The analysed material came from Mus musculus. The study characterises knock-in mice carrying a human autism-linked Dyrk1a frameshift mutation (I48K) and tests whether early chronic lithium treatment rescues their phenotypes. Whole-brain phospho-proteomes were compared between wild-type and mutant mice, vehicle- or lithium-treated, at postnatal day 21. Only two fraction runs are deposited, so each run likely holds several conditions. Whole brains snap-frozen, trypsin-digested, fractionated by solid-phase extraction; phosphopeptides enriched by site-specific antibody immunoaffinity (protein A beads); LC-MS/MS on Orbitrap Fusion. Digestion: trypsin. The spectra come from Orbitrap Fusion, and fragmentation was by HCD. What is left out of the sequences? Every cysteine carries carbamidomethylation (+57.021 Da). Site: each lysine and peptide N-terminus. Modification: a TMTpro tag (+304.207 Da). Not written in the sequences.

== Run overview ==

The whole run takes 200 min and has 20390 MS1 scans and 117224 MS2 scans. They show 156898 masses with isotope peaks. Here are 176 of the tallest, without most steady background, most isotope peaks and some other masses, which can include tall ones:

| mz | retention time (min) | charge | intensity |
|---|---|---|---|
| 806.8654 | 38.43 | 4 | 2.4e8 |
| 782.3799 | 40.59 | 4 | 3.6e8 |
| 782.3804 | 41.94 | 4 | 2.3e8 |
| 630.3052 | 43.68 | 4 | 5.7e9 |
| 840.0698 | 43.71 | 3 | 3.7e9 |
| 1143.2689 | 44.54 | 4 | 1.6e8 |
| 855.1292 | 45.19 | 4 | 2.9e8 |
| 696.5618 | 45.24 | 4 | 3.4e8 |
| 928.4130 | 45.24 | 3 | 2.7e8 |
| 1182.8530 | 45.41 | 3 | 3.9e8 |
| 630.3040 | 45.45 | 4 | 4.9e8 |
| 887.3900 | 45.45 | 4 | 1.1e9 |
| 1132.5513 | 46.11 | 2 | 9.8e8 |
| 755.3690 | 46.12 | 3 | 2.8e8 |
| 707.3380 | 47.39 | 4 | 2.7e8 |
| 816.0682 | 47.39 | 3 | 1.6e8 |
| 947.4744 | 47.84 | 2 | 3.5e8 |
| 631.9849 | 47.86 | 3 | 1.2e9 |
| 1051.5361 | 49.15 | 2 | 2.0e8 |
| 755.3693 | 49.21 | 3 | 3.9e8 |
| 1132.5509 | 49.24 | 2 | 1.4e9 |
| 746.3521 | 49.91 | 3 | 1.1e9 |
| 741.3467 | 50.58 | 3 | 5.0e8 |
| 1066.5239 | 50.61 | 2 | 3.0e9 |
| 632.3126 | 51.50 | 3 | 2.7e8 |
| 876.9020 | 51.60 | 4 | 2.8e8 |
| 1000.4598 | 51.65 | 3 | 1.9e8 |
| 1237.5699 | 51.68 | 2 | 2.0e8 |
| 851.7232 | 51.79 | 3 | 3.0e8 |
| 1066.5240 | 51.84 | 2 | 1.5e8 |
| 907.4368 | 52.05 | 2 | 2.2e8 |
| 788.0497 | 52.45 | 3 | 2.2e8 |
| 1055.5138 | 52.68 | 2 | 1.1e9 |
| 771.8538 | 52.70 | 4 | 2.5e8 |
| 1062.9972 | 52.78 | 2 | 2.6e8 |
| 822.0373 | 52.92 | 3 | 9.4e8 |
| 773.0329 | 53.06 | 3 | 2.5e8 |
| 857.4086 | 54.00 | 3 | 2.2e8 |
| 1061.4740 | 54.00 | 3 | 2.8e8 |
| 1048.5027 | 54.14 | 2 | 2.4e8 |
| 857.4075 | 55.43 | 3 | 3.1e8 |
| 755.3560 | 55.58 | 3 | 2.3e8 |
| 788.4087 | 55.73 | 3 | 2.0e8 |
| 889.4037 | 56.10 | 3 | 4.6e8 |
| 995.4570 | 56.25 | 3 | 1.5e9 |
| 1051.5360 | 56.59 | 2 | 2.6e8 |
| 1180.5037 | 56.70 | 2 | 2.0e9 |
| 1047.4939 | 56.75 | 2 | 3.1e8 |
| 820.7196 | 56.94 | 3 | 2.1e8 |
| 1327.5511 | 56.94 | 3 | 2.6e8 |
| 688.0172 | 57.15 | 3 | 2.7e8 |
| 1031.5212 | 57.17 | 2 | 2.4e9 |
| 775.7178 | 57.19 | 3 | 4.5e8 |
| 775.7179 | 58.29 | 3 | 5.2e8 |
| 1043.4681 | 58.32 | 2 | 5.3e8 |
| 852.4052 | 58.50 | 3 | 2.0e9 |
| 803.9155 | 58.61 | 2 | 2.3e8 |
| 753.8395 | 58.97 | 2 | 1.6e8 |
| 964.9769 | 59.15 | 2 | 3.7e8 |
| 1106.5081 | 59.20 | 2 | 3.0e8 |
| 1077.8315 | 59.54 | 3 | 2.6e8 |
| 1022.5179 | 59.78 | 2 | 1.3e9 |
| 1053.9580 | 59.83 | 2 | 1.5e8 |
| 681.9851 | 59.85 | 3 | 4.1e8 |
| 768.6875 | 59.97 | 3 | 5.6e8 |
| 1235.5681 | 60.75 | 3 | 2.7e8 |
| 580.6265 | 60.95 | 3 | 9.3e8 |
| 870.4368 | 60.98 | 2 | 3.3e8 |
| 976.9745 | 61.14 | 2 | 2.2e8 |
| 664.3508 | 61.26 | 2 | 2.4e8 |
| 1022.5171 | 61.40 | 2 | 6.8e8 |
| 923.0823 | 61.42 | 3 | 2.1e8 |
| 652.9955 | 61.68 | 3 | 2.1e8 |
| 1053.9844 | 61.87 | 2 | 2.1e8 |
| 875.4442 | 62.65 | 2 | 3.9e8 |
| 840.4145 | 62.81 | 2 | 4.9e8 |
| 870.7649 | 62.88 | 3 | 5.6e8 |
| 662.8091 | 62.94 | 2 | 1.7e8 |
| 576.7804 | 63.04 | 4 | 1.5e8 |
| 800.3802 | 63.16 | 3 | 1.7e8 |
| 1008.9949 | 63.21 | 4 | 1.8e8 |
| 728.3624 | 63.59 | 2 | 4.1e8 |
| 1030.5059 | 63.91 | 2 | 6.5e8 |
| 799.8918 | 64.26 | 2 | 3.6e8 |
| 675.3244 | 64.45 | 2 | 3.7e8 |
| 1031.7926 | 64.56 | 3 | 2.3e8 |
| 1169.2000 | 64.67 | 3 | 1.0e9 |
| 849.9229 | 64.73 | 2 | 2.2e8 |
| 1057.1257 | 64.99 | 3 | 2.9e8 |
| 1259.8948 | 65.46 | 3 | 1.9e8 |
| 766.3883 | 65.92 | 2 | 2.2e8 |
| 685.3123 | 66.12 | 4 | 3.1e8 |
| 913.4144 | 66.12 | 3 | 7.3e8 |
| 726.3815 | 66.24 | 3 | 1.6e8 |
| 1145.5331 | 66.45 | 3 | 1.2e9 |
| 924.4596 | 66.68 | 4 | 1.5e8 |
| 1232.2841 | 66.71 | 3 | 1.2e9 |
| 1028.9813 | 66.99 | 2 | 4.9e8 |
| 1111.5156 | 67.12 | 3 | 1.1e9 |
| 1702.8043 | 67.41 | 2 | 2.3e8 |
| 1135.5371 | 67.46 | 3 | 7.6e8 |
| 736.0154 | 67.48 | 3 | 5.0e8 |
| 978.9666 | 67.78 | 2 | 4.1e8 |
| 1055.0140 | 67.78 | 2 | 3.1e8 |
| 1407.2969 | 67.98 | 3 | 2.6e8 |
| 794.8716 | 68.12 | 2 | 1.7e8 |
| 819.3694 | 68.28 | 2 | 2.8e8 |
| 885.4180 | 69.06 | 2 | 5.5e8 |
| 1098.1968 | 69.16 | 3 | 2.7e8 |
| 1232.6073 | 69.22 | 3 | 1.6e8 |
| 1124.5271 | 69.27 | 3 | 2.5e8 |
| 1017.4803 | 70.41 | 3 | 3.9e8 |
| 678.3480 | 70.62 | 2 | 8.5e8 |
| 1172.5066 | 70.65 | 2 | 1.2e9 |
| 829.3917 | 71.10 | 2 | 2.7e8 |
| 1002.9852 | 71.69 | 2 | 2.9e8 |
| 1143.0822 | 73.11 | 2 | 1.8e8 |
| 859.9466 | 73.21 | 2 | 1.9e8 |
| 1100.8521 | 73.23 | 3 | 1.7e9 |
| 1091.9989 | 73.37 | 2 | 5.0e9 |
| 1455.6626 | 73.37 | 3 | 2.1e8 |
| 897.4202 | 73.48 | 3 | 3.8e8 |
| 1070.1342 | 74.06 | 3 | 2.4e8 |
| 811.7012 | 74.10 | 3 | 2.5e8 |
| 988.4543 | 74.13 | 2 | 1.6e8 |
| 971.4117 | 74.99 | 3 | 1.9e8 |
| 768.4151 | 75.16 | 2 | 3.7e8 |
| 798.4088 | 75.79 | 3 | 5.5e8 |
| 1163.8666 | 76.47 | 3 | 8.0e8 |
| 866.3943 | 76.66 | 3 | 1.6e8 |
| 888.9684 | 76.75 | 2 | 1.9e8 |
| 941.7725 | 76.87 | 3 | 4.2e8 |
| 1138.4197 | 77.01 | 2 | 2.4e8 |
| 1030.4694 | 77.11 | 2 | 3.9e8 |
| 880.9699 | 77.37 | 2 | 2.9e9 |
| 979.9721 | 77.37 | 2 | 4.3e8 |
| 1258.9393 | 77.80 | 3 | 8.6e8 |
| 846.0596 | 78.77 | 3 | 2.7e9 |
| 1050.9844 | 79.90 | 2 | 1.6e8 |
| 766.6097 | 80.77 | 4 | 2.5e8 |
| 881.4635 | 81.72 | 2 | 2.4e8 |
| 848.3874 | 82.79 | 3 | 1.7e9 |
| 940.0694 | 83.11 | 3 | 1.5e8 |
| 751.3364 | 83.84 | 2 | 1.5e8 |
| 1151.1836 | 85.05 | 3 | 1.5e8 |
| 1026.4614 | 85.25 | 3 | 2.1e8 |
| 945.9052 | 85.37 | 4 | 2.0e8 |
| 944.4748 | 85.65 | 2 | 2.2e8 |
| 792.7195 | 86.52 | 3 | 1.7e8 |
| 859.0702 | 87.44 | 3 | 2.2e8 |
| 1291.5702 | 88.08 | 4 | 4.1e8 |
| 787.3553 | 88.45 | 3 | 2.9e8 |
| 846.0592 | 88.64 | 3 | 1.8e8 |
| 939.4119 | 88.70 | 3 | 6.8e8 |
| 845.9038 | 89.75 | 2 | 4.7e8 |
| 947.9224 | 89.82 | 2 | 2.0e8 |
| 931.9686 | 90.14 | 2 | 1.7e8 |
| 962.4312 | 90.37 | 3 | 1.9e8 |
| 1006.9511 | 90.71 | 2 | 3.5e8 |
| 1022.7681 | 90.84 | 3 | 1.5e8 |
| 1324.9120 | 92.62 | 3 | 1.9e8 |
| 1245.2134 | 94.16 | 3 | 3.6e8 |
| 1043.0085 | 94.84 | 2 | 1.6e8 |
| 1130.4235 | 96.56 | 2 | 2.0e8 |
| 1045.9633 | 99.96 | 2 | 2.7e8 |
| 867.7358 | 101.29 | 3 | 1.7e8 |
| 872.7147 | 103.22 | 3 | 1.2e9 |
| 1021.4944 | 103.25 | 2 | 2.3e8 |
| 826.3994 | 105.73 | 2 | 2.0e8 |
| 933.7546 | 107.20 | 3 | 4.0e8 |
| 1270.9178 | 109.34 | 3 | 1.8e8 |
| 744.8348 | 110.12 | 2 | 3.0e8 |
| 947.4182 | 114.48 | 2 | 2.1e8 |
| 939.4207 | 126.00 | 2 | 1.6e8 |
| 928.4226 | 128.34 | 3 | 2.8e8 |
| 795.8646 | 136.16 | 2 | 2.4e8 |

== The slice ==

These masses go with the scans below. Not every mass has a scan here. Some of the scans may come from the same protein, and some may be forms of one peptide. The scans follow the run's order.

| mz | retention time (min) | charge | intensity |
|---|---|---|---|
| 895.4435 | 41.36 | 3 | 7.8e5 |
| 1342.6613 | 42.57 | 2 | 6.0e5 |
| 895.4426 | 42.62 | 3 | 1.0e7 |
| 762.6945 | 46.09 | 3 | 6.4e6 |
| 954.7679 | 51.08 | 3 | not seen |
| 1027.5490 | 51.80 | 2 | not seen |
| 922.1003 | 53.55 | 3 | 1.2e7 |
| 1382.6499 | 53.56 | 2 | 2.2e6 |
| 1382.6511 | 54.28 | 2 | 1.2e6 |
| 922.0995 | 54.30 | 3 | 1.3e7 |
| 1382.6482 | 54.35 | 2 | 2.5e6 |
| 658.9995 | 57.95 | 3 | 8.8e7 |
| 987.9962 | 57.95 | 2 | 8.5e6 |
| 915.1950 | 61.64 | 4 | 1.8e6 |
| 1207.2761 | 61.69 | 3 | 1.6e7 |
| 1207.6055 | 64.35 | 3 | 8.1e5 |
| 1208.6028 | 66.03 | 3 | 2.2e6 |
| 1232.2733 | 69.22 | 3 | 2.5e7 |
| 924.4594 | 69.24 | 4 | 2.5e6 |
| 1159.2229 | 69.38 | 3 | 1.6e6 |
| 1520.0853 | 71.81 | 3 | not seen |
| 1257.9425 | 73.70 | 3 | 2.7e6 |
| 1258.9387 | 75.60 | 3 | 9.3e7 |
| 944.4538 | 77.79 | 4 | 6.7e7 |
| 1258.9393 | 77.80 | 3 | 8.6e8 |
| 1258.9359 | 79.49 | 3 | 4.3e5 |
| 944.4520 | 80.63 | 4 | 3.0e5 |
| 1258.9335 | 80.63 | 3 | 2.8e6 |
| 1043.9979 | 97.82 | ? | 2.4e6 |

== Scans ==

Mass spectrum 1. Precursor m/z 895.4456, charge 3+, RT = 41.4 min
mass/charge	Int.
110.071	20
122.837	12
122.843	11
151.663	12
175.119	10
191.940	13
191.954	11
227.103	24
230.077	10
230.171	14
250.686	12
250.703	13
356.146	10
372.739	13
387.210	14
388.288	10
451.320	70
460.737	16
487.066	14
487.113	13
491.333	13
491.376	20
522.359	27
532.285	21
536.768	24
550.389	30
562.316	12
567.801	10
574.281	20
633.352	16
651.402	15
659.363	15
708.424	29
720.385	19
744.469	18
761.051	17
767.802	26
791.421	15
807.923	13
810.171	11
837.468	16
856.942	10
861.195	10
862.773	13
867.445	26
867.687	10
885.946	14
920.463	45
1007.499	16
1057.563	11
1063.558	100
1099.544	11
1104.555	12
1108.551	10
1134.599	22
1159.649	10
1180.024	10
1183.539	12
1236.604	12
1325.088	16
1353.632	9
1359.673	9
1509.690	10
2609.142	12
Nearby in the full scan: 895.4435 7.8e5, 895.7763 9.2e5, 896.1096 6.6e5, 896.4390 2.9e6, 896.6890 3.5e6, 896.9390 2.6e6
Best match: AGEASAESTGAADGAAPEEGEAK - very strong
Protein: Brain acid soluble protein 1 (Basp1, Q91XV3)
Peaks accounted for: 227.10 internal-PE | 356.15 internal-PEE | 451.32 y_1 | 522.36 y_2 | 532.29 y_7++ | 562.32 b_3 | 567.80 y_8++ | 633.35 b_4 | 651.40 y_3 | 708.42 y_4 | 720.39 b_5 | 791.42 b_6 | 837.47 y_5 | 920.46 b_7 | 1007.50 b_8 | 1063.56 y_7 | 1108.55 b_9 | 1134.60 y_8 | 1236.60 b_11 | 1359.67 y_11-H2O

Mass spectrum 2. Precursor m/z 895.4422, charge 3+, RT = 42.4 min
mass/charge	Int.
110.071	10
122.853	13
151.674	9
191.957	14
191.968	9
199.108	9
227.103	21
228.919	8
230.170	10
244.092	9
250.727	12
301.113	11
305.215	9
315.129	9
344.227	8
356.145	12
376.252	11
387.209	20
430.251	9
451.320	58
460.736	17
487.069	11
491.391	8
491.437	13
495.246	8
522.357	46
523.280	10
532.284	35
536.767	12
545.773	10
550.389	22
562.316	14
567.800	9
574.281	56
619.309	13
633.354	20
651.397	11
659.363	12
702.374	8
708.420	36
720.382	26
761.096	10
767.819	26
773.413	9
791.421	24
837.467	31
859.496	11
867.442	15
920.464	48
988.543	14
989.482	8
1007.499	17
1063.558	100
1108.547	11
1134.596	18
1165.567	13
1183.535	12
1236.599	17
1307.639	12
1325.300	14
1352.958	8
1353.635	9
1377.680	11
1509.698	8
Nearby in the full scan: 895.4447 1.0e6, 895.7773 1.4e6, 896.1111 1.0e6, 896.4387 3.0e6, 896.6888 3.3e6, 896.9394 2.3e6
Same precursor as scan 1. The peaks in common include scan 1's y_2, y_3, y_4, y_5, y_7, y_7++, y_8 and y_8++.
Best match: AGEASAESTGAADGAAPEEGEAK - very strong
Protein: Brain acid soluble protein 1 (Basp1, Q91XV3)
Peaks accounted for: 199.11 internal-PE-CO | 227.10 internal-PE | 244.09 internal-ADG | 305.22 cleaved tag | 315.13 internal-GAAD | 356.15 internal-PEE | 376.25 b_1 | 451.32 y_1 | 522.36 y_2 | 523.28 y_7-H2O++ | 532.28 y_7++ | 562.32 b_3 | 567.80 y_8++ | 633.35 b_4 | 651.40 y_3 | 702.37 b_5-H2O | 708.42 y_4 | 720.38 b_5 | 773.41 b_6-H2O | 791.42 b_6 | 837.47 y_5 | 920.46 b_7 | 989.48 b_8-H2O | 1007.50 b_8 | 1063.56 y_7 | 1108.55 b_9 | 1134.60 y_8 | 1165.57 b_10 | 1236.60 b_11 | 1307.64 b_12 | 1377.68 y_11

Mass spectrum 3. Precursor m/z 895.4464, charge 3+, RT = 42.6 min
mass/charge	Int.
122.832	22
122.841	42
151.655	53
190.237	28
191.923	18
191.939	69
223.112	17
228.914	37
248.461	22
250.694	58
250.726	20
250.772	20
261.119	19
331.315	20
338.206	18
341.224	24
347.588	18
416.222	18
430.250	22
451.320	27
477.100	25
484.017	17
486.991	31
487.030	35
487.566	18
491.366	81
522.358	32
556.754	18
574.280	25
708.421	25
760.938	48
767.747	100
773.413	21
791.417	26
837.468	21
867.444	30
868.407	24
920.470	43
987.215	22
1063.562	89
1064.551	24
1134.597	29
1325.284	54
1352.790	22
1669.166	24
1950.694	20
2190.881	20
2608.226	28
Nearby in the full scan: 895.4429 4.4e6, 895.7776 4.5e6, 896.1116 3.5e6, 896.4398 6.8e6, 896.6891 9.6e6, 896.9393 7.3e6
The same precursor as scan 1. Shared peaks include scan 1's b_6, b_7, y_1, y_2, y_4, y_5, y_7 and y_8.
Best match: AGEASAESTGAADGAAPEEGEAK - strong
Protein: Brain acid soluble protein 1 (Basp1, Q91XV3)
Peaks accounted for: 451.32 y_1 | 522.36 y_2 | 708.42 y_4 | 773.41 b_6-H2O | 791.42 b_6 | 837.47 y_5 | 920.47 b_7 | 1063.56 y_7 | 1134.60 y_8

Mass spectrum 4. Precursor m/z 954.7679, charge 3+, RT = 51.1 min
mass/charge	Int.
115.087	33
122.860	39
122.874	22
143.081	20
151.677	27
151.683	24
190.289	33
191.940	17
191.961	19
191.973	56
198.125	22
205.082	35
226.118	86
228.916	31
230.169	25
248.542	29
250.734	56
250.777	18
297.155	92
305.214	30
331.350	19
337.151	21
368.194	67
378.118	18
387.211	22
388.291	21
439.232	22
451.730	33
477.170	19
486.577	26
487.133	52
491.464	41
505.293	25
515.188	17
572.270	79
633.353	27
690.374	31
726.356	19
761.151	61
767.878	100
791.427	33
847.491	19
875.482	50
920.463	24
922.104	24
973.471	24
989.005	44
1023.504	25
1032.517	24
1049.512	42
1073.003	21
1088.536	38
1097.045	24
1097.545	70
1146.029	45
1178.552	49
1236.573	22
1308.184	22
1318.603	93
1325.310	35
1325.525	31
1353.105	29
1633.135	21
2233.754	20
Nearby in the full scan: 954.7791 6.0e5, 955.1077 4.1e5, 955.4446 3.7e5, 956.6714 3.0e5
Best match: AEGAGTEEEGT(ph)PKESEPQAAAD - very strong
Protein: Brain acid soluble protein 1 (Basp1, Q91XV3)
Peaks accounted for: 205.08 y_2 | 297.16 internal-PQA | 305.21 cleaved tag | 368.19 internal-PQAA | 439.23 internal-PQAAA | 505.29 b_2 | 572.27 y_6 | 633.35 b_4 | 690.37 b_5 | 791.43 b_6 | 875.48 internal-PKESE | 920.46 b_7 | 973.47 b_13++ | 989.01 b_14-H3PO4++ | 1032.52 b_15-H3PO4++ | 1049.51 b_8 | 1073.00 b_15-NH3++ | 1097.05 b_16-H3PO4++ | 1146.03 b_16++ | 1178.55 b_9 | 1318.60 b_11-H3PO4

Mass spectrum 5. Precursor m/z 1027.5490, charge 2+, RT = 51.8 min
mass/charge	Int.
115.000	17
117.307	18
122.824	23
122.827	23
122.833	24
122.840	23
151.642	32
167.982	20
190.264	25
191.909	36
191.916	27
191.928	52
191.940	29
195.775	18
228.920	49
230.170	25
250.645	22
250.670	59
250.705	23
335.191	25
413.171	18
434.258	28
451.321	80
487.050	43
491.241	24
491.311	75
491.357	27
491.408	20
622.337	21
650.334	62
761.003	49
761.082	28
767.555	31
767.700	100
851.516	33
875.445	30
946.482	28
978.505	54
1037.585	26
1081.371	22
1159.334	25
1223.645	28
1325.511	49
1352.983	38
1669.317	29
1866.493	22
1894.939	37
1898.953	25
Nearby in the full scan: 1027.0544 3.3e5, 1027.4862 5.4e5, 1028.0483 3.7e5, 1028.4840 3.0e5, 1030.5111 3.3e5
Best match: ESEPQAAADATEVK - strong
Protein: Brain acid soluble protein 1 (Basp1, Q91XV3)
Peaks accounted for: 434.26 b_1 | 451.32 y_1 | 622.34 a_3 | 650.33 b_3 | 851.52 y_5 | 875.45 b_5 | 946.48 b_6 | 1037.59 y_7

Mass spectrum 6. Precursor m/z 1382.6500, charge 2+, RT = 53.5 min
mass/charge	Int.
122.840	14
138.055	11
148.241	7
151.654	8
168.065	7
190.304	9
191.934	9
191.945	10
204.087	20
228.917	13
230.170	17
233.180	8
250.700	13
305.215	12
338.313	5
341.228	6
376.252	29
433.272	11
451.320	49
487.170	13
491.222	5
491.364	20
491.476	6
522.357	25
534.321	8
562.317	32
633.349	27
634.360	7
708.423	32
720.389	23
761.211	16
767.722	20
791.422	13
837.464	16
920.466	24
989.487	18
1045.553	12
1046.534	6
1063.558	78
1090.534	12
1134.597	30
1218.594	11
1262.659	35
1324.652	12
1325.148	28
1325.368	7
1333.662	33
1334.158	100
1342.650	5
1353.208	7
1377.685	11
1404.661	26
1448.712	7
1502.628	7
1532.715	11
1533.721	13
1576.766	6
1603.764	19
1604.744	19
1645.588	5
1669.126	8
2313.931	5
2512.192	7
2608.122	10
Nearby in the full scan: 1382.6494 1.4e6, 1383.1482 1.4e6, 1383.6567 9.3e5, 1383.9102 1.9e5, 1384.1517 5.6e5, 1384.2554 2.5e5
Relative to scan 3, the neutral mass is about 79.97 Da heavier. Recurring here: that scan's b_6, b_7, y_1, y_2, y_4, y_5, y_7 and y_8.
Best match: AGEASAES(ph)TGAADGAAPEEGEAK - moderate or AGEASAEST(ph)GAADGAAPEEGEAK - very weak
Protein: Brain acid soluble protein 1 (Basp1, Q91XV3)
Peaks accounted for, assuming the first: 305.22 cleaved tag | 376.25 b_1 | 433.27 b_2 | 451.32 y_1 | 522.36 y_2 | 534.32 a_3 | 562.32 b_3 | 633.35 b_4 | 708.42 y_4 | 720.39 b_5 | 791.42 b_6 | 837.46 y_5 | 920.47 b_7 | 989.49 b_8-H3PO4 | 1045.55 y_7-H2O | 1046.53 y_7-NH3 | 1063.56 y_7 | 1090.53 b_9-H3PO4 | 1134.60 y_8 | 1218.59 b_11-H3PO4 | 1262.66 y_10 | 1333.66 precursor-H3PO4++ | 1334.16 precursor-H3PO4++ isotope | 1377.69 y_11 | 1404.66 b_13-H3PO4 | 1448.71 y_12 | 1502.63 b_13 | 1532.72 b_15-H3PO4 | 1533.72 b_15-H3PO4 isotope | 1576.77 y_14 | 1603.76 b_16-H3PO4

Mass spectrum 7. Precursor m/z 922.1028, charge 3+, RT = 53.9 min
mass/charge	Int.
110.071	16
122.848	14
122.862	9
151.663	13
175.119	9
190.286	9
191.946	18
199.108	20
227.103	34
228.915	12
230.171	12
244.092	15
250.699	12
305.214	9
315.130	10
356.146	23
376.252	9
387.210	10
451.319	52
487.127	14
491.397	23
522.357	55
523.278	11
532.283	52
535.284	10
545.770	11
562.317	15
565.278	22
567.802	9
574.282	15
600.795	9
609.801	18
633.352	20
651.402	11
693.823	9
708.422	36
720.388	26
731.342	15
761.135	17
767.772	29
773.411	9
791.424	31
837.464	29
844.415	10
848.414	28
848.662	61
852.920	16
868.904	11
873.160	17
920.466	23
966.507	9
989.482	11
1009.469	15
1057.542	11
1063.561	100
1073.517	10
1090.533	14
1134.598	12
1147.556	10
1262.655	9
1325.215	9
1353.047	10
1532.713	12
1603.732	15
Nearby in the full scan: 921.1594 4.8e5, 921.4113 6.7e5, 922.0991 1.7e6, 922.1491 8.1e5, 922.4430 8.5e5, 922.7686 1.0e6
Against scan 3, the neutral mass is about 79.97 Da heavier. Recurring here: that scan's b_6, b_7, y_1, y_2, y_4, y_5, y_7 and y_8.
Best match: AGEASAES(ph)TGAADGAAPEEGEAK - strong or AGEASAEST(ph)GAADGAAPEEGEAK - very weak
Protein: Brain acid soluble protein 1 (Basp1, Q91XV3)
Peaks accounted for, assuming the first: 199.11 internal-PE-CO | 227.10 internal-PE | 244.09 internal-ADG | 305.21 cleaved tag | 315.13 internal-GAAD | 356.15 internal-PEE | 376.25 b_1 | 451.32 y_1 | 522.36 y_2 | 523.28 y_7-H2O++ | 532.28 y_7++ | 562.32 b_3 | 567.80 y_8++ | 633.35 b_4 | 651.40 y_3 | 708.42 y_4 | 720.39 b_5 | 773.41 b_6-H2O | 791.42 b_6 | 837.46 y_5 | 920.47 b_7 | 966.51 y_6 | 989.48 b_8-H3PO4 | 1063.56 y_7 | 1090.53 b_9-H3PO4 | 1134.60 y_8 | 1147.56 b_10-H3PO4 | 1262.66 y_10 | 1532.71 b_15-H3PO4

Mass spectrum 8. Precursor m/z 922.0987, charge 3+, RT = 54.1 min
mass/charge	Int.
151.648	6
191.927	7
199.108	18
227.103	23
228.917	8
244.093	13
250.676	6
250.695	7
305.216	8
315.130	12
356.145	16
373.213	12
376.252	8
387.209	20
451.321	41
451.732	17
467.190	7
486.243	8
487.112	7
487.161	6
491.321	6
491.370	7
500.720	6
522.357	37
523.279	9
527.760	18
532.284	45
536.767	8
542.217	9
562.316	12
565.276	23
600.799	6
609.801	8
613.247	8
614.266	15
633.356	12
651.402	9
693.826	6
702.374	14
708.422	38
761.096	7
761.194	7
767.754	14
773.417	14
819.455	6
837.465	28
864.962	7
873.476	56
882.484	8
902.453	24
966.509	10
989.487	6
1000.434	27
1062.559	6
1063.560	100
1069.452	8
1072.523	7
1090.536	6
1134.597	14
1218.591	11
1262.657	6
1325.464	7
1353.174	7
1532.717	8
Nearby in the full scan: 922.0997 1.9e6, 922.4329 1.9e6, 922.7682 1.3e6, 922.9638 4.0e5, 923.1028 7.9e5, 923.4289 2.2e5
Same precursor as scan 7 and at about the same time. A modification may sit on another residue here, which would move the fragments between the two sites. The peaks in common include scan 7's y_3, y_4, y_5, y_6, y_7, y_7++, y_8 and y_10.
Best match: AGEAS(ph)AESTGAADGAAPEEGEAK - very strong
Protein: Brain acid soluble protein 1 (Basp1, Q91XV3)
Peaks accounted for: 199.11 internal-PE-CO | 227.10 internal-PE | 244.09 internal-ADG | 305.22 cleaved tag | 315.13 internal-GAAD | 356.15 internal-PEE | 376.25 b_1 | 451.32 y_1 | 522.36 y_2 | 523.28 y_7-H2O++ | 532.28 y_7++ | 562.32 b_3 | 613.25 internal-PEEGEA | 633.36 b_4 | 651.40 y_3 | 702.37 b_5-H3PO4 | 708.42 y_4 | 773.42 b_6-H3PO4 | 819.46 y_5-H2O | 837.47 y_5 | 902.45 b_7-H3PO4 | 966.51 y_6 | 989.49 b_8-H3PO4 | 1000.43 b_7 | 1063.56 y_7 | 1069.45 b_8-H2O | 1090.54 b_9-H3PO4 | 1134.60 y_8 | 1218.59 b_11-H3PO4 | 1262.66 y_10 | 1532.72 b_15-H3PO4

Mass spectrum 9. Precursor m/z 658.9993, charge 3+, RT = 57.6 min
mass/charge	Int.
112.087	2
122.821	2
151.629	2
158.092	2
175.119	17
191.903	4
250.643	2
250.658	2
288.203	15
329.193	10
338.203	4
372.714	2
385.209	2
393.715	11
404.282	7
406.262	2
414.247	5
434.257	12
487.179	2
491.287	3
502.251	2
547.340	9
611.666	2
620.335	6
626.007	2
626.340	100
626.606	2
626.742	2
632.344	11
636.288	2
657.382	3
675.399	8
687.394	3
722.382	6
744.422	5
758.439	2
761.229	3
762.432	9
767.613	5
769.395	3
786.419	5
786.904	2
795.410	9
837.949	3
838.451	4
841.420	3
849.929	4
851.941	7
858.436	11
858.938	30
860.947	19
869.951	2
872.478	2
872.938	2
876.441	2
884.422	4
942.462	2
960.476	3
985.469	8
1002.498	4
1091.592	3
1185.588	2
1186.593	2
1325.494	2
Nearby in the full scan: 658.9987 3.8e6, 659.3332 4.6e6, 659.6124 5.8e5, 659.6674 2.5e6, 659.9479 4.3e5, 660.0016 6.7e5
Best match: EIQSITDESRGS(ph)IR - strong or EIQSITDES(ph)RGSIR - very weak
Protein: Solute carrier family 12 member 5 (Slc12a5, Q91V14)
Peaks accounted for, assuming the first: 112.09 imm(R-NH3) | 158.09 y_1-NH3 | 175.12 y_1 | 288.20 y_2 | 329.19 y_6-H3PO4++ | 393.72 y_7-H3PO4++ | 406.26 a_1 | 414.25 y_4-H3PO4 | 434.26 b_1 | 547.34 b_2 | 626.34 precursor-H3PO4+++ | 657.38 b_3-H2O | 675.40 b_3 | 722.38 y_13-H3PO4++ | 744.42 b_4-H2O | 762.43 b_4 | 786.42 y_7-H3PO4 | 795.41 b_12-H3PO4++ | 1002.50 y_9-H3PO4 | 1091.59 b_7

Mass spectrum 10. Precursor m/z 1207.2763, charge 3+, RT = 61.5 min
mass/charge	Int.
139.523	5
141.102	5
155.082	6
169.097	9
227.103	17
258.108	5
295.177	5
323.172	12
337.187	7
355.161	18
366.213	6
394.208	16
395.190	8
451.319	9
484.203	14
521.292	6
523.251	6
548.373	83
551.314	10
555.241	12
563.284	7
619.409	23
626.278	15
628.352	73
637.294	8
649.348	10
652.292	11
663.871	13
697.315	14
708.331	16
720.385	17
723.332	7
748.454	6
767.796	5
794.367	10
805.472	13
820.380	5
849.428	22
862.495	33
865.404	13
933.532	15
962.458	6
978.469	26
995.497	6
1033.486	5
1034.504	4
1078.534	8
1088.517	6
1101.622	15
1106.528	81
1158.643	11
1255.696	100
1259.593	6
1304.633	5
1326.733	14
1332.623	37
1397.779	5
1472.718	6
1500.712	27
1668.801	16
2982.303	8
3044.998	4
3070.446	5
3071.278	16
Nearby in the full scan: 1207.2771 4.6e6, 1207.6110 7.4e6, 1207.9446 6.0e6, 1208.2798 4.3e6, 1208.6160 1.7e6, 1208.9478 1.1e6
Best match: SEGAAEEQPEPAPAPEQEAAAPGPAAGGEAPK - very strong
Protein: Brain acid soluble protein 1 (Basp1, Q91XV3)
Peaks accounted for: 141.10 internal-PA-CO | 155.08 internal-PG | 169.10 internal-PA | 227.10 internal-PE | 258.11 internal-EQ | 323.17 internal-APGP | 337.19 internal-PAPA | 355.16 internal-EQP | 366.21 y_4-NH3++ | 394.21 internal-PGPAA | 395.19 internal-PEPA | 451.32 y_1 | 484.20 internal-EEQP | 521.29 b_2 | 523.25 internal-PAPEQ | 548.37 y_2 | 551.31 y_9++ | 555.24 internal-PEQEA | 563.28 internal-PEPAPA | 619.41 y_3 | 626.28 internal-PEQEAA | 628.35 y_11++ | 649.35 b_4 | 652.29 internal-PAPEQE | 663.87 y_12++ | 720.39 b_5 | 748.45 y_4 | 805.47 y_5 | 849.43 b_6 | 862.50 y_6 | 933.53 y_7 | 978.47 b_7 | 1078.53 a_8 | 1088.52 b_8-H2O | 1101.62 y_9 | 1106.53 b_8 | 1158.64 y_10 | 1255.70 y_11 | 1304.63 a_10 | 1326.73 y_12 | 1332.62 b_10 | 1397.78 y_13 | 1472.72 a_12 | 1500.71 b_12 | 1668.80 b_14

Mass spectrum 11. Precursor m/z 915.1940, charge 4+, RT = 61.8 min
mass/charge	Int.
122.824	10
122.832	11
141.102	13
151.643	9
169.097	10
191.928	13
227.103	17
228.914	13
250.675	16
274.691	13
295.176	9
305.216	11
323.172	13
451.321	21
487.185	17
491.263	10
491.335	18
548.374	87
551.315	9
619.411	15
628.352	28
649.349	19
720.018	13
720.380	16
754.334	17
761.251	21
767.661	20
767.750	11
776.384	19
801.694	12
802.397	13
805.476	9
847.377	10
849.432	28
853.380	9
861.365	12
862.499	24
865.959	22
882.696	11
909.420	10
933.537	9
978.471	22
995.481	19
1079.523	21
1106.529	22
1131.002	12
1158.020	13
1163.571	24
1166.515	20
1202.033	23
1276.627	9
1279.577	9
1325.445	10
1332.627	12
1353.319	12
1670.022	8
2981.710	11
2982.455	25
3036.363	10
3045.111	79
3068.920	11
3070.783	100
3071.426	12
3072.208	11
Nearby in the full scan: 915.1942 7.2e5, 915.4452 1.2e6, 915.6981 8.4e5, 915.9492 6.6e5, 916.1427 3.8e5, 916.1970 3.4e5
Against scan 10, this peptide measures about 37.94 Da heavier. The peaks in common include that scan's y_1, y_2, y_3, y_5, y_6, y_7, y_9++ and y_11++.
Best match: SEGAAEEQPEPAPAPEQEAAAPGPAAGGEAPK and a calcium ion in place of two protons (+37.947 Da), position not fixed by the fragments - strong
Protein: Brain acid soluble protein 1 (Basp1, Q91XV3)
Peaks accounted for: 274.69 y_2++ | 305.22 cleaved tag | 323.17 internal-APGP | 451.32 y_1 | 548.37 y_2 | 551.32 y_9++ | 619.41 y_3 | 628.35 y_11++ | 649.35 b_4 | 720.38 b_5 | 805.48 y_5 | 849.43 b_6 | 862.50 y_6 | 933.54 y_7 | 978.47 b_7 | 995.48 y_18++ | 1079.52 y_20++ | 1106.53 b_8 | 1163.57 y_22++ | 1276.63 y_24++ | 1332.63 b_10

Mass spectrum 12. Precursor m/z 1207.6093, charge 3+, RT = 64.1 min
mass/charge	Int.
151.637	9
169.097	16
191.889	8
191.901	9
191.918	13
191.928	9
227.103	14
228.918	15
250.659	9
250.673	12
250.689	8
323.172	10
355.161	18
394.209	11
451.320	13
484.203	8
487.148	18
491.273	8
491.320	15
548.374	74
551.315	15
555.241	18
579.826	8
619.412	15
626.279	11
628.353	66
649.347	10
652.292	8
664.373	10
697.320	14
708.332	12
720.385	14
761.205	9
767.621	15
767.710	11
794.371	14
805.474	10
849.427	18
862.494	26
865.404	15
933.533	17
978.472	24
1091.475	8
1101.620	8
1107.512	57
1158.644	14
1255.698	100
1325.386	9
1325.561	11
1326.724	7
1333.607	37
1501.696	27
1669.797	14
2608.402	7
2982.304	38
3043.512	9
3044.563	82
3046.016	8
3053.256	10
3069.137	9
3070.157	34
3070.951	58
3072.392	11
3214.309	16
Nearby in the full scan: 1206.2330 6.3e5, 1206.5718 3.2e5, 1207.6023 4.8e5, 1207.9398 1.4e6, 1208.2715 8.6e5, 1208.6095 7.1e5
Against scan 10, this peptide measures about 1.00 Da heavier. Shared peaks include that scan's y_6, y_7, y_9, y_9++, y_10, y_11, y_11++ and y_12. Moved by the same mass: that scan's b_8 to 1107.51, b_10 to 1333.61, b_12 to 1501.70, b_14 to 1669.80.
Best match: SEGAAEEQ(deam)PEPAPAPEQEAAAPGPAAGGEAPK - very strong
Protein: Brain acid soluble protein 1 (Basp1, Q91XV3)
Peaks accounted for: 169.10 internal-PA | 227.10 internal-Q(deam)P | 323.17 internal-APGP | 355.16 internal-PEQ | 394.21 internal-PGPAA | 451.32 y_1 | 484.20 internal-PEQE | 548.37 y_2 | 551.32 y_9++ | 555.24 internal-PEQEA | 579.83 y_10++ | 619.41 y_3 | 626.28 internal-PEQEAA | 628.35 y_11++ | 649.35 b_4 | 652.29 internal-PAPEQE | 720.39 b_5 | 805.47 y_5 | 849.43 b_6 | 862.49 y_6 | 933.53 y_7 | 978.47 b_7 | 1101.62 y_9 | 1107.51 b_8 | 1158.64 y_10 | 1255.70 y_11 | 1326.72 y_12 | 1333.61 b_10 | 1501.70 b_12 | 1669.80 b_14

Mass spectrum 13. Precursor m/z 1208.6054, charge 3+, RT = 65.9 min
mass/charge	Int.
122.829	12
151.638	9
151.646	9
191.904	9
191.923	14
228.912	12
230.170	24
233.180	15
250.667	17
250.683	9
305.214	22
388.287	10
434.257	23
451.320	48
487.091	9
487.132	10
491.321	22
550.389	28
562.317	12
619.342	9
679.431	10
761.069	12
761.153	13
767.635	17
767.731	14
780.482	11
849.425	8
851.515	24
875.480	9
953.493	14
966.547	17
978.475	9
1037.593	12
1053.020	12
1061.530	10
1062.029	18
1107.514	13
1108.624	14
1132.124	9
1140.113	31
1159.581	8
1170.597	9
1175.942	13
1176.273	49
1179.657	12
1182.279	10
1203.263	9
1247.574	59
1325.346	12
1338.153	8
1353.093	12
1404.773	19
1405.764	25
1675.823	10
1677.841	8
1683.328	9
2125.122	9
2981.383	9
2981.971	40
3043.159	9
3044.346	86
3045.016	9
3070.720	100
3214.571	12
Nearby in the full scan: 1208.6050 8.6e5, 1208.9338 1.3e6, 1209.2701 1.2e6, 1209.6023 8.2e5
Against scan 5, this peptide measures about 1569.71 Da heavier. Shared peaks include that scan's b_1, y_1, y_5 and y_7.
Best match: EGAGTEEEGT(ph)PKESEPQAAADATEVK - very strong
Protein: Brain acid soluble protein 1 (Basp1, Q91XV3)
Peaks accounted for: 305.21 cleaved tag | 434.26 b_1 | 451.32 y_1 | 550.39 y_2 | 562.32 b_3 | 619.34 b_4 | 679.43 y_3 | 780.48 y_4 | 849.43 b_6 | 851.52 y_5 | 875.48 internal-PKESE | 953.49 b_13-H3PO4++ | 966.55 y_6 | 978.48 b_7 | 1037.59 y_7 | 1061.53 b_15-H3PO4++ | 1062.03 b_15-H3PO4++ isotope | 1107.51 b_8 | 1108.62 y_8 | 1140.11 y_16++ | 1175.94 precursor-H3PO4+++ | 1176.27 precursor-H3PO4+++ isotope | 1179.66 y_9 | 1247.57 b_10-H3PO4 | 1338.15 b_21-H3PO4++ | 1404.77 y_11

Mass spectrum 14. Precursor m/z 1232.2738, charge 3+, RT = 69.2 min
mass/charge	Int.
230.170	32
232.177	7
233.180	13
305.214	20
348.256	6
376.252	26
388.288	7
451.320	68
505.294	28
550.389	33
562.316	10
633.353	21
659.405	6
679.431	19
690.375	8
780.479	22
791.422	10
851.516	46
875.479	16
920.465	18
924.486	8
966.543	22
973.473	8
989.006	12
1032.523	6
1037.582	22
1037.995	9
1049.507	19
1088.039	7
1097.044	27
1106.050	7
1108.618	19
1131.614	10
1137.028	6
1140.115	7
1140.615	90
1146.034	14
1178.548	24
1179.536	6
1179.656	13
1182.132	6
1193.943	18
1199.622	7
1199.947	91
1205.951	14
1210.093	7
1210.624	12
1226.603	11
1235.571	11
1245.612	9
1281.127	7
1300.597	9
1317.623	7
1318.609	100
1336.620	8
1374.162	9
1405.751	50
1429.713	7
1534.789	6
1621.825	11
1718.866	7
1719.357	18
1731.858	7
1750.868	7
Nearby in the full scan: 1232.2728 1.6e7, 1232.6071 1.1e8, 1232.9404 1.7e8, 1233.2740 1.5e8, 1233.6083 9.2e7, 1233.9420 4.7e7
Against scan 13, this peptide measures about 71.01 Da heavier. Recurring here: scan 13's y_3, y_4, y_5, y_6, y_7, y_8, y_9 and y_16++.
Best match: AEGAGTEEEGT(ph)PKESEPQAAADATEVK - very strong
Protein: Brain acid soluble protein 1 (Basp1, Q91XV3)
Peaks accounted for: 305.21 cleaved tag | 348.26 a_1 | 376.25 b_1 | 451.32 y_1 | 505.29 b_2 | 550.39 y_2 | 562.32 b_3 | 633.35 b_4 | 659.41 internal-PKE | 679.43 y_3 | 690.38 b_5 | 780.48 y_4 | 791.42 b_6 | 851.52 y_5 | 875.48 internal-PKESE | 920.47 b_7 | 924.49 b_13-H3PO4++ | 966.54 y_6 | 973.47 b_13++ | 989.01 b_14-H3PO4++ | 1032.52 b_15-H3PO4++ | 1037.58 y_7 | 1038.00 b_14++ | 1049.51 b_8 | 1097.04 b_16-H3PO4++ | 1108.62 y_8 | 1131.61 y_16-NH3++ | 1137.03 b_16-H2O++ | 1140.12 y_16++ | 1146.03 b_16++ | 1178.55 b_9 | 1179.66 y_9 | 1199.62 precursor-H3PO4+++ | 1226.60 precursor-NH3+++ | 1235.57 b_10 | 1318.61 b_11-H3PO4 | 1731.86 y_14-H2O

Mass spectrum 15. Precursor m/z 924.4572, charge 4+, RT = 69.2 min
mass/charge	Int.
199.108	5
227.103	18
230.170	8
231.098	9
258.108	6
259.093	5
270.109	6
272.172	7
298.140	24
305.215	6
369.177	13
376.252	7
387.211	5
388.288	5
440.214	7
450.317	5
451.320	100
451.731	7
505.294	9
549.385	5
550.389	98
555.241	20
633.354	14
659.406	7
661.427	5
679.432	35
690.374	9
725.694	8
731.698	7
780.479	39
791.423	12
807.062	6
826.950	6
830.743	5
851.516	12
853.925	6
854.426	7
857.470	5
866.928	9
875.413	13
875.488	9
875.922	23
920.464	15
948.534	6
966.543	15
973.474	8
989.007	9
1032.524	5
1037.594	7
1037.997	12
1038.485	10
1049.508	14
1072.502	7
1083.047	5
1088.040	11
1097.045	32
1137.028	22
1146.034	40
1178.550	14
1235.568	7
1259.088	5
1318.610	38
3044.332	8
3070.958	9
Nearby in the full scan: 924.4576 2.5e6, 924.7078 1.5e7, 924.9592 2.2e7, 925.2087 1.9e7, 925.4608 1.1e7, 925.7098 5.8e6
The same neutral mass as scan 14, in a different charge state and at about the same time. The peaks in common include that scan's b_14++, b_16++, y_1, y_2, y_3, y_4, y_5 and y_6.
Best match: AEGAGTEEEGT(ph)PKESEPQAAADATEVK - very strong
Protein: Brain acid soluble protein 1 (Basp1, Q91XV3)
Peaks accounted for: 199.11 internal-EP-CO | 227.10 internal-EP | 231.10 internal-TE | 258.11 internal-EGA | 259.09 internal-EE | 305.22 cleaved tag | 376.25 b_1 | 451.32 y_1 | 505.29 b_2 | 550.39 y_2 | 633.35 b_4 | 659.41 internal-PKE | 661.43 y_3-H2O | 679.43 y_3 | 690.37 b_5 | 780.48 y_4 | 791.42 b_6 | 851.52 y_5 | 866.93 y_14-NH3++ | 920.46 b_7 | 948.53 y_6-H2O | 966.54 y_6 | 973.47 b_13++ | 989.01 b_14-H3PO4++ | 1032.52 b_15-H3PO4++ | 1038.00 b_14++ | 1049.51 b_8 | 1072.50 b_15-H2O++ | 1097.05 b_16-H3PO4++ | 1137.03 b_16-H2O++ | 1146.03 b_16++ | 1178.55 b_9 | 1235.57 b_10 | 1318.61 b_11-H3PO4

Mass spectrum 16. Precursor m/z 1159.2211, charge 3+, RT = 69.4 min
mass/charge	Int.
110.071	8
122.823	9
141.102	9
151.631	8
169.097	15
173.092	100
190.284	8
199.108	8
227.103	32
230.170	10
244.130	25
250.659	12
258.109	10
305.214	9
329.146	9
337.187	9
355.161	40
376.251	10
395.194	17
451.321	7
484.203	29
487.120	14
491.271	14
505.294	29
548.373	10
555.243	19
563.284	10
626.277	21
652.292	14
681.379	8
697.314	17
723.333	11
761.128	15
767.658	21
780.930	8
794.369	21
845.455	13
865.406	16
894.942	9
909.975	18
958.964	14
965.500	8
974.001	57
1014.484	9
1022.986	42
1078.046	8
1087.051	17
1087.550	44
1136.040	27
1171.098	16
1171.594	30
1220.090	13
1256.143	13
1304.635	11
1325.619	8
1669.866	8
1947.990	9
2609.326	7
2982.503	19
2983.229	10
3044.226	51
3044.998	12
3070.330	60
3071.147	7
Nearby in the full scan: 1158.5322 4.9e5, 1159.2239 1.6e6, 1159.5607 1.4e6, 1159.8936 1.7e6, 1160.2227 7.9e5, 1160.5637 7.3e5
Best match: AEPEKS(ph)EGAAEEQPEPAPAPEQEAAAPG - strong
Protein: Brain acid soluble protein 1 (Basp1, Q91XV3)
Peaks accounted for: 173.09 y_2 | 244.13 y_3 | 258.11 internal-EGA | 305.21 cleaved tag | 329.15 internal-QEA | 337.19 internal-PAPA | 355.16 internal-EQP | 376.25 b_1 | 395.19 internal-PEPA | 484.20 internal-EEQP | 505.29 b_2 | 555.24 internal-PEQEA | 563.28 internal-PEPAPA | 626.28 y_7-NH3 | 652.29 internal-PAPEQE | 681.38 b_7-H3PO4++ | 780.93 b_10-H3PO4++ | 845.46 b_11-H3PO4++ | 909.98 b_12-H3PO4++ | 958.96 b_12++ | 974.00 b_13-H3PO4++ | 1014.48 b_13-NH3++ | 1022.99 b_13++ | 1087.05 b_15-H3PO4++ | 1087.55 b_15-H3PO4++ isotope | 1136.04 b_15++ | 1171.10 b_17-H3PO4++ | 1171.59 b_17-H3PO4++ isotope | 1220.09 b_17++

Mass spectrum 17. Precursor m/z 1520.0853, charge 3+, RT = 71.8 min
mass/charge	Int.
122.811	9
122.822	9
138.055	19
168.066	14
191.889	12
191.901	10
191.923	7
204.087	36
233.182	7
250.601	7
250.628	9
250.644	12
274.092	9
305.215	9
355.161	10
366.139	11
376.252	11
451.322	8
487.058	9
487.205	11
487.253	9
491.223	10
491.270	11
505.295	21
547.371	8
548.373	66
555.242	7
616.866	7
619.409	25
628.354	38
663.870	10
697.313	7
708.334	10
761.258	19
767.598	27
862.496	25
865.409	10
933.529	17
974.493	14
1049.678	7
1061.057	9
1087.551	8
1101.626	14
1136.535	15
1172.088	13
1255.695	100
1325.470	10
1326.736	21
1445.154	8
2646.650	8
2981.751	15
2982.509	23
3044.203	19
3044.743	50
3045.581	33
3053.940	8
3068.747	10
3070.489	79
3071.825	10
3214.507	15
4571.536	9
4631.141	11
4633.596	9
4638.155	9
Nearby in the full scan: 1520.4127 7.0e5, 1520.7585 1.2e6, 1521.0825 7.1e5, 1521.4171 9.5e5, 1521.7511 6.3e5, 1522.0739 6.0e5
Relative to scan 16, the neutral mass is about 1082.59 Da heavier. Shared peaks include scan 16's b_1 and b_2. Shifted by that mass: that scan's y_2 to 1255.70 (y_11 here), y_3 to 1326.74 (y_12 here).
Best match: AEPEKS(ph)EGAAEEQPEPAPAPEQEAAAPGPAAGGEAPK - strong
Protein: Brain acid soluble protein 1 (Basp1, Q91XV3)
Peaks accounted for: 305.22 cleaved tag | 355.16 internal-EQP | 376.25 b_1 | 451.32 y_1 | 505.30 b_2 | 548.37 y_2 | 555.24 internal-PEQEA | 616.87 b_6-H3PO4++ | 619.41 y_3 | 628.35 y_11++ | 663.87 y_12++ | 862.50 y_6 | 933.53 y_7 | 1087.55 y_21-NH3++ | 1101.63 y_9 | 1255.70 y_11 | 1326.74 y_12 | 3214.51 b_25-H2O

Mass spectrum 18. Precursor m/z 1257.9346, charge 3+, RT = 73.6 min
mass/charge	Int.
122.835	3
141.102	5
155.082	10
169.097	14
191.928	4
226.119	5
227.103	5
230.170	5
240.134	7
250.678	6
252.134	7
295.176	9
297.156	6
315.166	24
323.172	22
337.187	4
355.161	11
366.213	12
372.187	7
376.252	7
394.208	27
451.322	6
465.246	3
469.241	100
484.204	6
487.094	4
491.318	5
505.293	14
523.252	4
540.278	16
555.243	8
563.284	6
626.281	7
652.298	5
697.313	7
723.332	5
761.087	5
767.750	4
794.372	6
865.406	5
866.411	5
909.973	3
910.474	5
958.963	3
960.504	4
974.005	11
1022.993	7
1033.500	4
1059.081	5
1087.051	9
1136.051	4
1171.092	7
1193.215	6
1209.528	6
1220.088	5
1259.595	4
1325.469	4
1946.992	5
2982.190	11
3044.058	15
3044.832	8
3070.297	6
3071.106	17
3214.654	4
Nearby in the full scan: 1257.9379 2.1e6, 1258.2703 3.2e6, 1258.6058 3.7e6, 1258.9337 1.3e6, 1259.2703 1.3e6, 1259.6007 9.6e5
Relative to scan 16, this peptide measures about 296.14 Da heavier. The peaks in common include scan 16's b_1, b_2, b_12++, b_13++, b_15++ and b_17++. Moved by the same mass: scan 16's y_2 to 469.24 (y_6 here), y_3 to 540.28 (y_7 here).
Best match: AEPEKS(ph)EGAAEEQPEPAPAPEQEAAAPGPAAG - strong
Protein: Brain acid soluble protein 1 (Basp1, Q91XV3)
Peaks accounted for: 226.12 internal-APG | 240.13 internal-APA | 252.13 internal-PGP | 297.16 y_4-H2O | 315.17 y_4 | 323.17 internal-APGP | 337.19 internal-PAPA | 355.16 internal-EQP | 372.19 y_5 | 376.25 b_1 | 394.21 internal-PGPAA | 469.24 y_6 | 484.20 internal-EEQP | 505.29 b_2 | 523.25 internal-PAPEQ | 540.28 y_7 | 555.24 internal-PEQEA | 563.28 internal-PEPAPA | 626.28 internal-PEQEAA | 652.30 internal-PAPEQE | 909.97 b_12-H3PO4++ | 910.47 b_12-H3PO4++ isotope | 958.96 b_12++ | 974.01 b_13-H3PO4++ | 1022.99 b_13++ | 1087.05 b_15-H3PO4++ | 1136.05 b_15++ | 1171.09 b_17-H3PO4++ | 1220.09 b_17++ | 1259.60 b_18-H2O++ | 1946.99 b_13-H3PO4

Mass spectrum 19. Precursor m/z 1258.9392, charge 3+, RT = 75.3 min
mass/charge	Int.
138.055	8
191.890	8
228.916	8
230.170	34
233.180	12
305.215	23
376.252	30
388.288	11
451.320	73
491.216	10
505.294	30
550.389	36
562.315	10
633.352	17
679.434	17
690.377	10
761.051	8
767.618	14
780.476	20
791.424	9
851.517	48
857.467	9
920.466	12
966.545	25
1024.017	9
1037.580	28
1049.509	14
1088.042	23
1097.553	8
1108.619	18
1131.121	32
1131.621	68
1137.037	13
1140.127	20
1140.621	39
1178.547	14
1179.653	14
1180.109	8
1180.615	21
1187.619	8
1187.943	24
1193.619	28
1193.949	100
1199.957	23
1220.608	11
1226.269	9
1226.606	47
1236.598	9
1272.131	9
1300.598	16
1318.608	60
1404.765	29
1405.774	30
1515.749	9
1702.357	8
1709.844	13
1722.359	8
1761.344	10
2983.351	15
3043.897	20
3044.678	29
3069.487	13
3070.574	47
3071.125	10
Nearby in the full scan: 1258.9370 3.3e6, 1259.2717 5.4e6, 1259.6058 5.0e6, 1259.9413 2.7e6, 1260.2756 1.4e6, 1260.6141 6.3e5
Compared with scan 15, the neutral mass is about 80.00 Da heavier. Recurring here: that scan's b_8, b_9, y_1, y_2, y_3, y_4, y_5 and y_6.
Best match: AEGAGTEEEGT(ph)PKES(ph)EPQAAADATEVK - very strong
Protein: Brain acid soluble protein 1 (Basp1, Q91XV3)
Peaks accounted for: 305.22 cleaved tag | 376.25 b_1 | 451.32 y_1 | 505.29 b_2 | 550.39 y_2 | 562.32 b_3 | 633.35 b_4 | 679.43 y_3 | 690.38 b_5 | 780.48 y_4 | 791.42 b_6 | 851.52 y_5 | 920.47 b_7 | 966.55 y_6 | 1037.58 y_7 | 1049.51 b_8 | 1108.62 y_8 | 1131.12 y_16-H3PO4++ | 1131.62 y_16-H3PO4++ isotope | 1137.04 b_16-H3PO4++ | 1178.55 b_9 | 1179.65 y_9 | 1180.11 y_16++ | 1180.62 y_16++ isotope | 1226.27 precursor-H3PO4+++ | 1318.61 b_11-H3PO4 | 1404.77 y_11 | 1405.77 y_11 isotope

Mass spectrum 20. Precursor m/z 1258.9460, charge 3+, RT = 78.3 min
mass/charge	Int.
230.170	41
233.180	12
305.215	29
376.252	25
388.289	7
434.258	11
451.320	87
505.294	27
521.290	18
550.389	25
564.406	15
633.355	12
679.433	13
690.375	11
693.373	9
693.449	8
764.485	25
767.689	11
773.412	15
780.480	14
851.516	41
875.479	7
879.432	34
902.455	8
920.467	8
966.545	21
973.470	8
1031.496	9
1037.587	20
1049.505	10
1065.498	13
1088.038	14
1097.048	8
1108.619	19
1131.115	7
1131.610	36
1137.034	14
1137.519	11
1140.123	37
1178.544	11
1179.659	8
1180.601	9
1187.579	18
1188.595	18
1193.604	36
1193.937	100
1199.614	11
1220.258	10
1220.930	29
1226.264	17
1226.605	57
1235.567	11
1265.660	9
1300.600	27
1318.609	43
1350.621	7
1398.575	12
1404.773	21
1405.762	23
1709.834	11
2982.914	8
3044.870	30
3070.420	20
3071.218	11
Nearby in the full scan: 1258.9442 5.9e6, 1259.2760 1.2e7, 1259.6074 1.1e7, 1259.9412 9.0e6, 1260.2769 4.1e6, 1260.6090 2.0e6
Same precursor as scan 19, but 3 min later. Shared peaks include scan 19's y_3, y_4, y_5, y_6, y_7, y_8, y_9 and y_11.
Best match: AEGAGTEEEGT(ph)PKES(ph)EPQAAADATEVK - strong
Protein: Brain acid soluble protein 1 (Basp1, Q91XV3)
Peaks accounted for: 305.22 cleaved tag | 376.25 b_1 | 451.32 y_1 | 505.29 b_2 | 550.39 y_2 | 633.36 b_4 | 679.43 y_3 | 690.38 b_5 | 773.41 b_6-H2O | 780.48 y_4 | 851.52 y_5 | 902.46 b_7-H2O | 920.47 b_7 | 966.55 y_6 | 973.47 b_13++ | 1031.50 b_8-H2O | 1037.59 y_7 | 1049.51 b_8 | 1108.62 y_8 | 1131.12 y_16-H3PO4++ | 1137.03 b_16-H3PO4++ | 1178.54 b_9 | 1179.66 y_9 | 1226.26 precursor-H3PO4+++ | 1226.61 precursor-H3PO4+++ isotope | 1235.57 b_10 | 1318.61 b_11-H3PO4 | 1398.58 b_11-H2O | 1404.77 y_11

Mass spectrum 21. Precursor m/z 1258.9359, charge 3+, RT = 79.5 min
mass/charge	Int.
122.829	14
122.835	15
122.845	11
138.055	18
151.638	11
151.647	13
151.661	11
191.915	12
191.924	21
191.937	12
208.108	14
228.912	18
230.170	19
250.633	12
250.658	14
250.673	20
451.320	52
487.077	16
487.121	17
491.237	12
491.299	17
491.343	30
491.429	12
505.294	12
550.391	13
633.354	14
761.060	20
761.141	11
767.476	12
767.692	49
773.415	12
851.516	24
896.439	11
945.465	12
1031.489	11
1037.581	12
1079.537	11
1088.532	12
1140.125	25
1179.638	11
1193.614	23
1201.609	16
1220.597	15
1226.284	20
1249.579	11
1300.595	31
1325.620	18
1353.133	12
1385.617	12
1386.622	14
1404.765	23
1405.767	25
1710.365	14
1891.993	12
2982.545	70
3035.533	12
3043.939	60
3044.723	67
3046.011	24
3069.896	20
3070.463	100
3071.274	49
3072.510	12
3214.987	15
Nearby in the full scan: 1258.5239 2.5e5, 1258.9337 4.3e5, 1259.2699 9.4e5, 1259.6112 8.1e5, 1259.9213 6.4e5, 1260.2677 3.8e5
The same precursor as scan 19, but 4 min later. A modification may sit on another residue here, which would move the fragments between the two sites. Recurring here: that scan's b_2, b_4, y_1, y_2, y_5, y_7 and y_11.
Best match: AEGAGT(ph)EEEGT(ph)PKESEPQAAADATEVK - strong or AEGAGT(ph)EEEGTPKES(ph)EPQAAADATEVK - very weak
Protein: Brain acid soluble protein 1 (Basp1, Q91XV3)
Peaks accounted for, assuming the first: 451.32 y_1 | 505.29 b_2 | 550.39 y_2 | 633.35 b_4 | 773.42 b_6-H3PO4 | 851.52 y_5 | 1031.49 b_8-H3PO4 | 1037.58 y_7 | 1140.13 y_16++ | 1226.28 precursor-H3PO4+++ | 1249.58 b_18-H3PO4++ | 1404.77 y_11 | 1405.77 y_11 isotope

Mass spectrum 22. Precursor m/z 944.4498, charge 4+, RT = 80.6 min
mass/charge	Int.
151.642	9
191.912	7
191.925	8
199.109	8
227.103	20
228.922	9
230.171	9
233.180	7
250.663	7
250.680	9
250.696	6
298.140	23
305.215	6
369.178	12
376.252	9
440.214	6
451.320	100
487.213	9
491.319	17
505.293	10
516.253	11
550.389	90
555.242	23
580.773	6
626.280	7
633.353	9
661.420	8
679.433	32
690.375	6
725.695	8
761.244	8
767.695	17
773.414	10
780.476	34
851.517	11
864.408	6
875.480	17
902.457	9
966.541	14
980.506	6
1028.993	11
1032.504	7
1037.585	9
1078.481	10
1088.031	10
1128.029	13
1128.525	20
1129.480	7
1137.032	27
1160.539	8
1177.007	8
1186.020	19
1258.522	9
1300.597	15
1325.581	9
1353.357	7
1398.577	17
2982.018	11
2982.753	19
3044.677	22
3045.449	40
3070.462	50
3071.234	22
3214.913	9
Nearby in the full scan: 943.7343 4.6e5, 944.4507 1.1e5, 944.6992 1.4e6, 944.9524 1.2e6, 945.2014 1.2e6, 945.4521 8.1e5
The same neutral mass as scan 21, in a different charge state. Shared peaks include scan 21's b_2, b_4, y_1, y_2, y_5 and y_7.
Best match: AEGAGT(ph)EEEGT(ph)PKESEPQAAADATEVK - very strong
Protein: Brain acid soluble protein 1 (Basp1, Q91XV3)
Peaks accounted for: 199.11 internal-EP-CO | 227.10 internal-EP | 305.22 cleaved tag | 376.25 b_1 | 451.32 y_1 | 505.29 b_2 | 550.39 y_2 | 633.35 b_4 | 661.42 y_3-H2O | 679.43 y_3 | 690.38 b_5 | 773.41 b_6-H3PO4 | 780.48 y_4 | 851.52 y_5 | 875.48 internal-PKESE | 902.46 b_7-H3PO4 | 966.54 y_6 | 1028.99 b_14-H3PO4++ | 1037.59 y_7 | 1129.48 b_8 | 1137.03 b_16-H3PO4++ | 1160.54 b_9-H3PO4 | 1177.01 b_16-H2O++ | 1186.02 b_16++ | 1258.52 b_9 | 1325.58 b_19-NH3++ | 1398.58 b_11-H3PO4

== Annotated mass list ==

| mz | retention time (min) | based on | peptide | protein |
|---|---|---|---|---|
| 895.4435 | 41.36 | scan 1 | AGEASAESTGAADGAAPEEGEAK | Basp1 |
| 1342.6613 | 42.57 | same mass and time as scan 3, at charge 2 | AGEASAESTGAADGAAPEEGEAK | Basp1 |
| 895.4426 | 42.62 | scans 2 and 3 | AGEASAESTGAADGAAPEEGEAK | Basp1 |
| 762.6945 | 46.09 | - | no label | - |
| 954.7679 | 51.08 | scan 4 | AEGAGTEEEGT(ph)PKESEPQAAAD | Basp1 |
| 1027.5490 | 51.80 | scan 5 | ESEPQAAADATEVK | Basp1 |
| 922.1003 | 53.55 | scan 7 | AGEASAES(ph)TGAADGAAPEEGEAK (site uncertain) | Basp1 |
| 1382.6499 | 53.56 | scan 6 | AGEASAES(ph)TGAADGAAPEEGEAK (site uncertain) | Basp1 |
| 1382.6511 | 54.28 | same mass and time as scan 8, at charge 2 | AGEAS(ph)AESTGAADGAAPEEGEAK | Basp1 |
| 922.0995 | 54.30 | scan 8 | AGEAS(ph)AESTGAADGAAPEEGEAK | Basp1 |
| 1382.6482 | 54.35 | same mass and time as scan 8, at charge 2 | AGEAS(ph)AESTGAADGAAPEEGEAK | Basp1 |
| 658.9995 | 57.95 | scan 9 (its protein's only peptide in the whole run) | EIQSITDESRGS(ph)IR (site uncertain) | Slc12a5 (rests on one peptide) |
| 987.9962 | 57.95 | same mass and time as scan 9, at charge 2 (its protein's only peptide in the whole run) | EIQSITDESRGS(ph)IR (site uncertain) | Slc12a5 (rests on one peptide) |
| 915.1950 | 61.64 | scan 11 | SEGAAEEQPEPAPAPEQEAAAPGPAAGGEAPK, carrying a calcium ion in place of two protons (+37.947 Da) at an undetermined site | Basp1 |
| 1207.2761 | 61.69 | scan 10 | SEGAAEEQPEPAPAPEQEAAAPGPAAGGEAPK | Basp1 |
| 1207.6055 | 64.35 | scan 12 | SEGAAEEQ(deam)PEPAPAPEQEAAAPGPAAGGEAPK | Basp1 |
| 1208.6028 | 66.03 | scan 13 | EGAGTEEEGT(ph)PKESEPQAAADATEVK | Basp1 |
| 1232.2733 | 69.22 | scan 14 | AEGAGTEEEGT(ph)PKESEPQAAADATEVK | Basp1 |
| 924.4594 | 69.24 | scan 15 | AEGAGTEEEGT(ph)PKESEPQAAADATEVK | Basp1 |
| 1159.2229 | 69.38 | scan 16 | AEPEKS(ph)EGAAEEQPEPAPAPEQEAAAPG | Basp1 |
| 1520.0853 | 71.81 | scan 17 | AEPEKS(ph)EGAAEEQPEPAPAPEQEAAAPGPAAGGEAPK | Basp1 |
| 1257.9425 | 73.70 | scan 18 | AEPEKS(ph)EGAAEEQPEPAPAPEQEAAAPGPAAG | Basp1 |
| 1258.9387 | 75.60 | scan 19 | AEGAGTEEEGT(ph)PKES(ph)EPQAAADATEVK | Basp1 |
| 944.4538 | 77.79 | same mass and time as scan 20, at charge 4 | AEGAGTEEEGT(ph)PKES(ph)EPQAAADATEVK | Basp1 |
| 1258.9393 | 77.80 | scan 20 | AEGAGTEEEGT(ph)PKES(ph)EPQAAADATEVK | Basp1 |
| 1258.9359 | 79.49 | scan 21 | AEGAGT(ph)EEEGT(ph)PKESEPQAAADATEVK (site uncertain) | Basp1 |
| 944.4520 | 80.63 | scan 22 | AEGAGT(ph)EEEGT(ph)PKESEPQAAADATEVK | Basp1 |
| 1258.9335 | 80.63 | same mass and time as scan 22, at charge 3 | AEGAGT(ph)EEEGT(ph)PKESEPQAAADATEVK | Basp1 |
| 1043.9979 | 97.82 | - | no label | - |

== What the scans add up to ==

- Scans 1, 2, 3, 4, 5, 6, 7, 8, 10, 11, 12, 13, 14, 15, 16, 17, 18, 19, 20, 21 and 22: 9 peptides of Brain acid soluble protein 1 (Basp1, Q91XV3). These scans cover residues 26-52 and 87-146 of its 226 residues.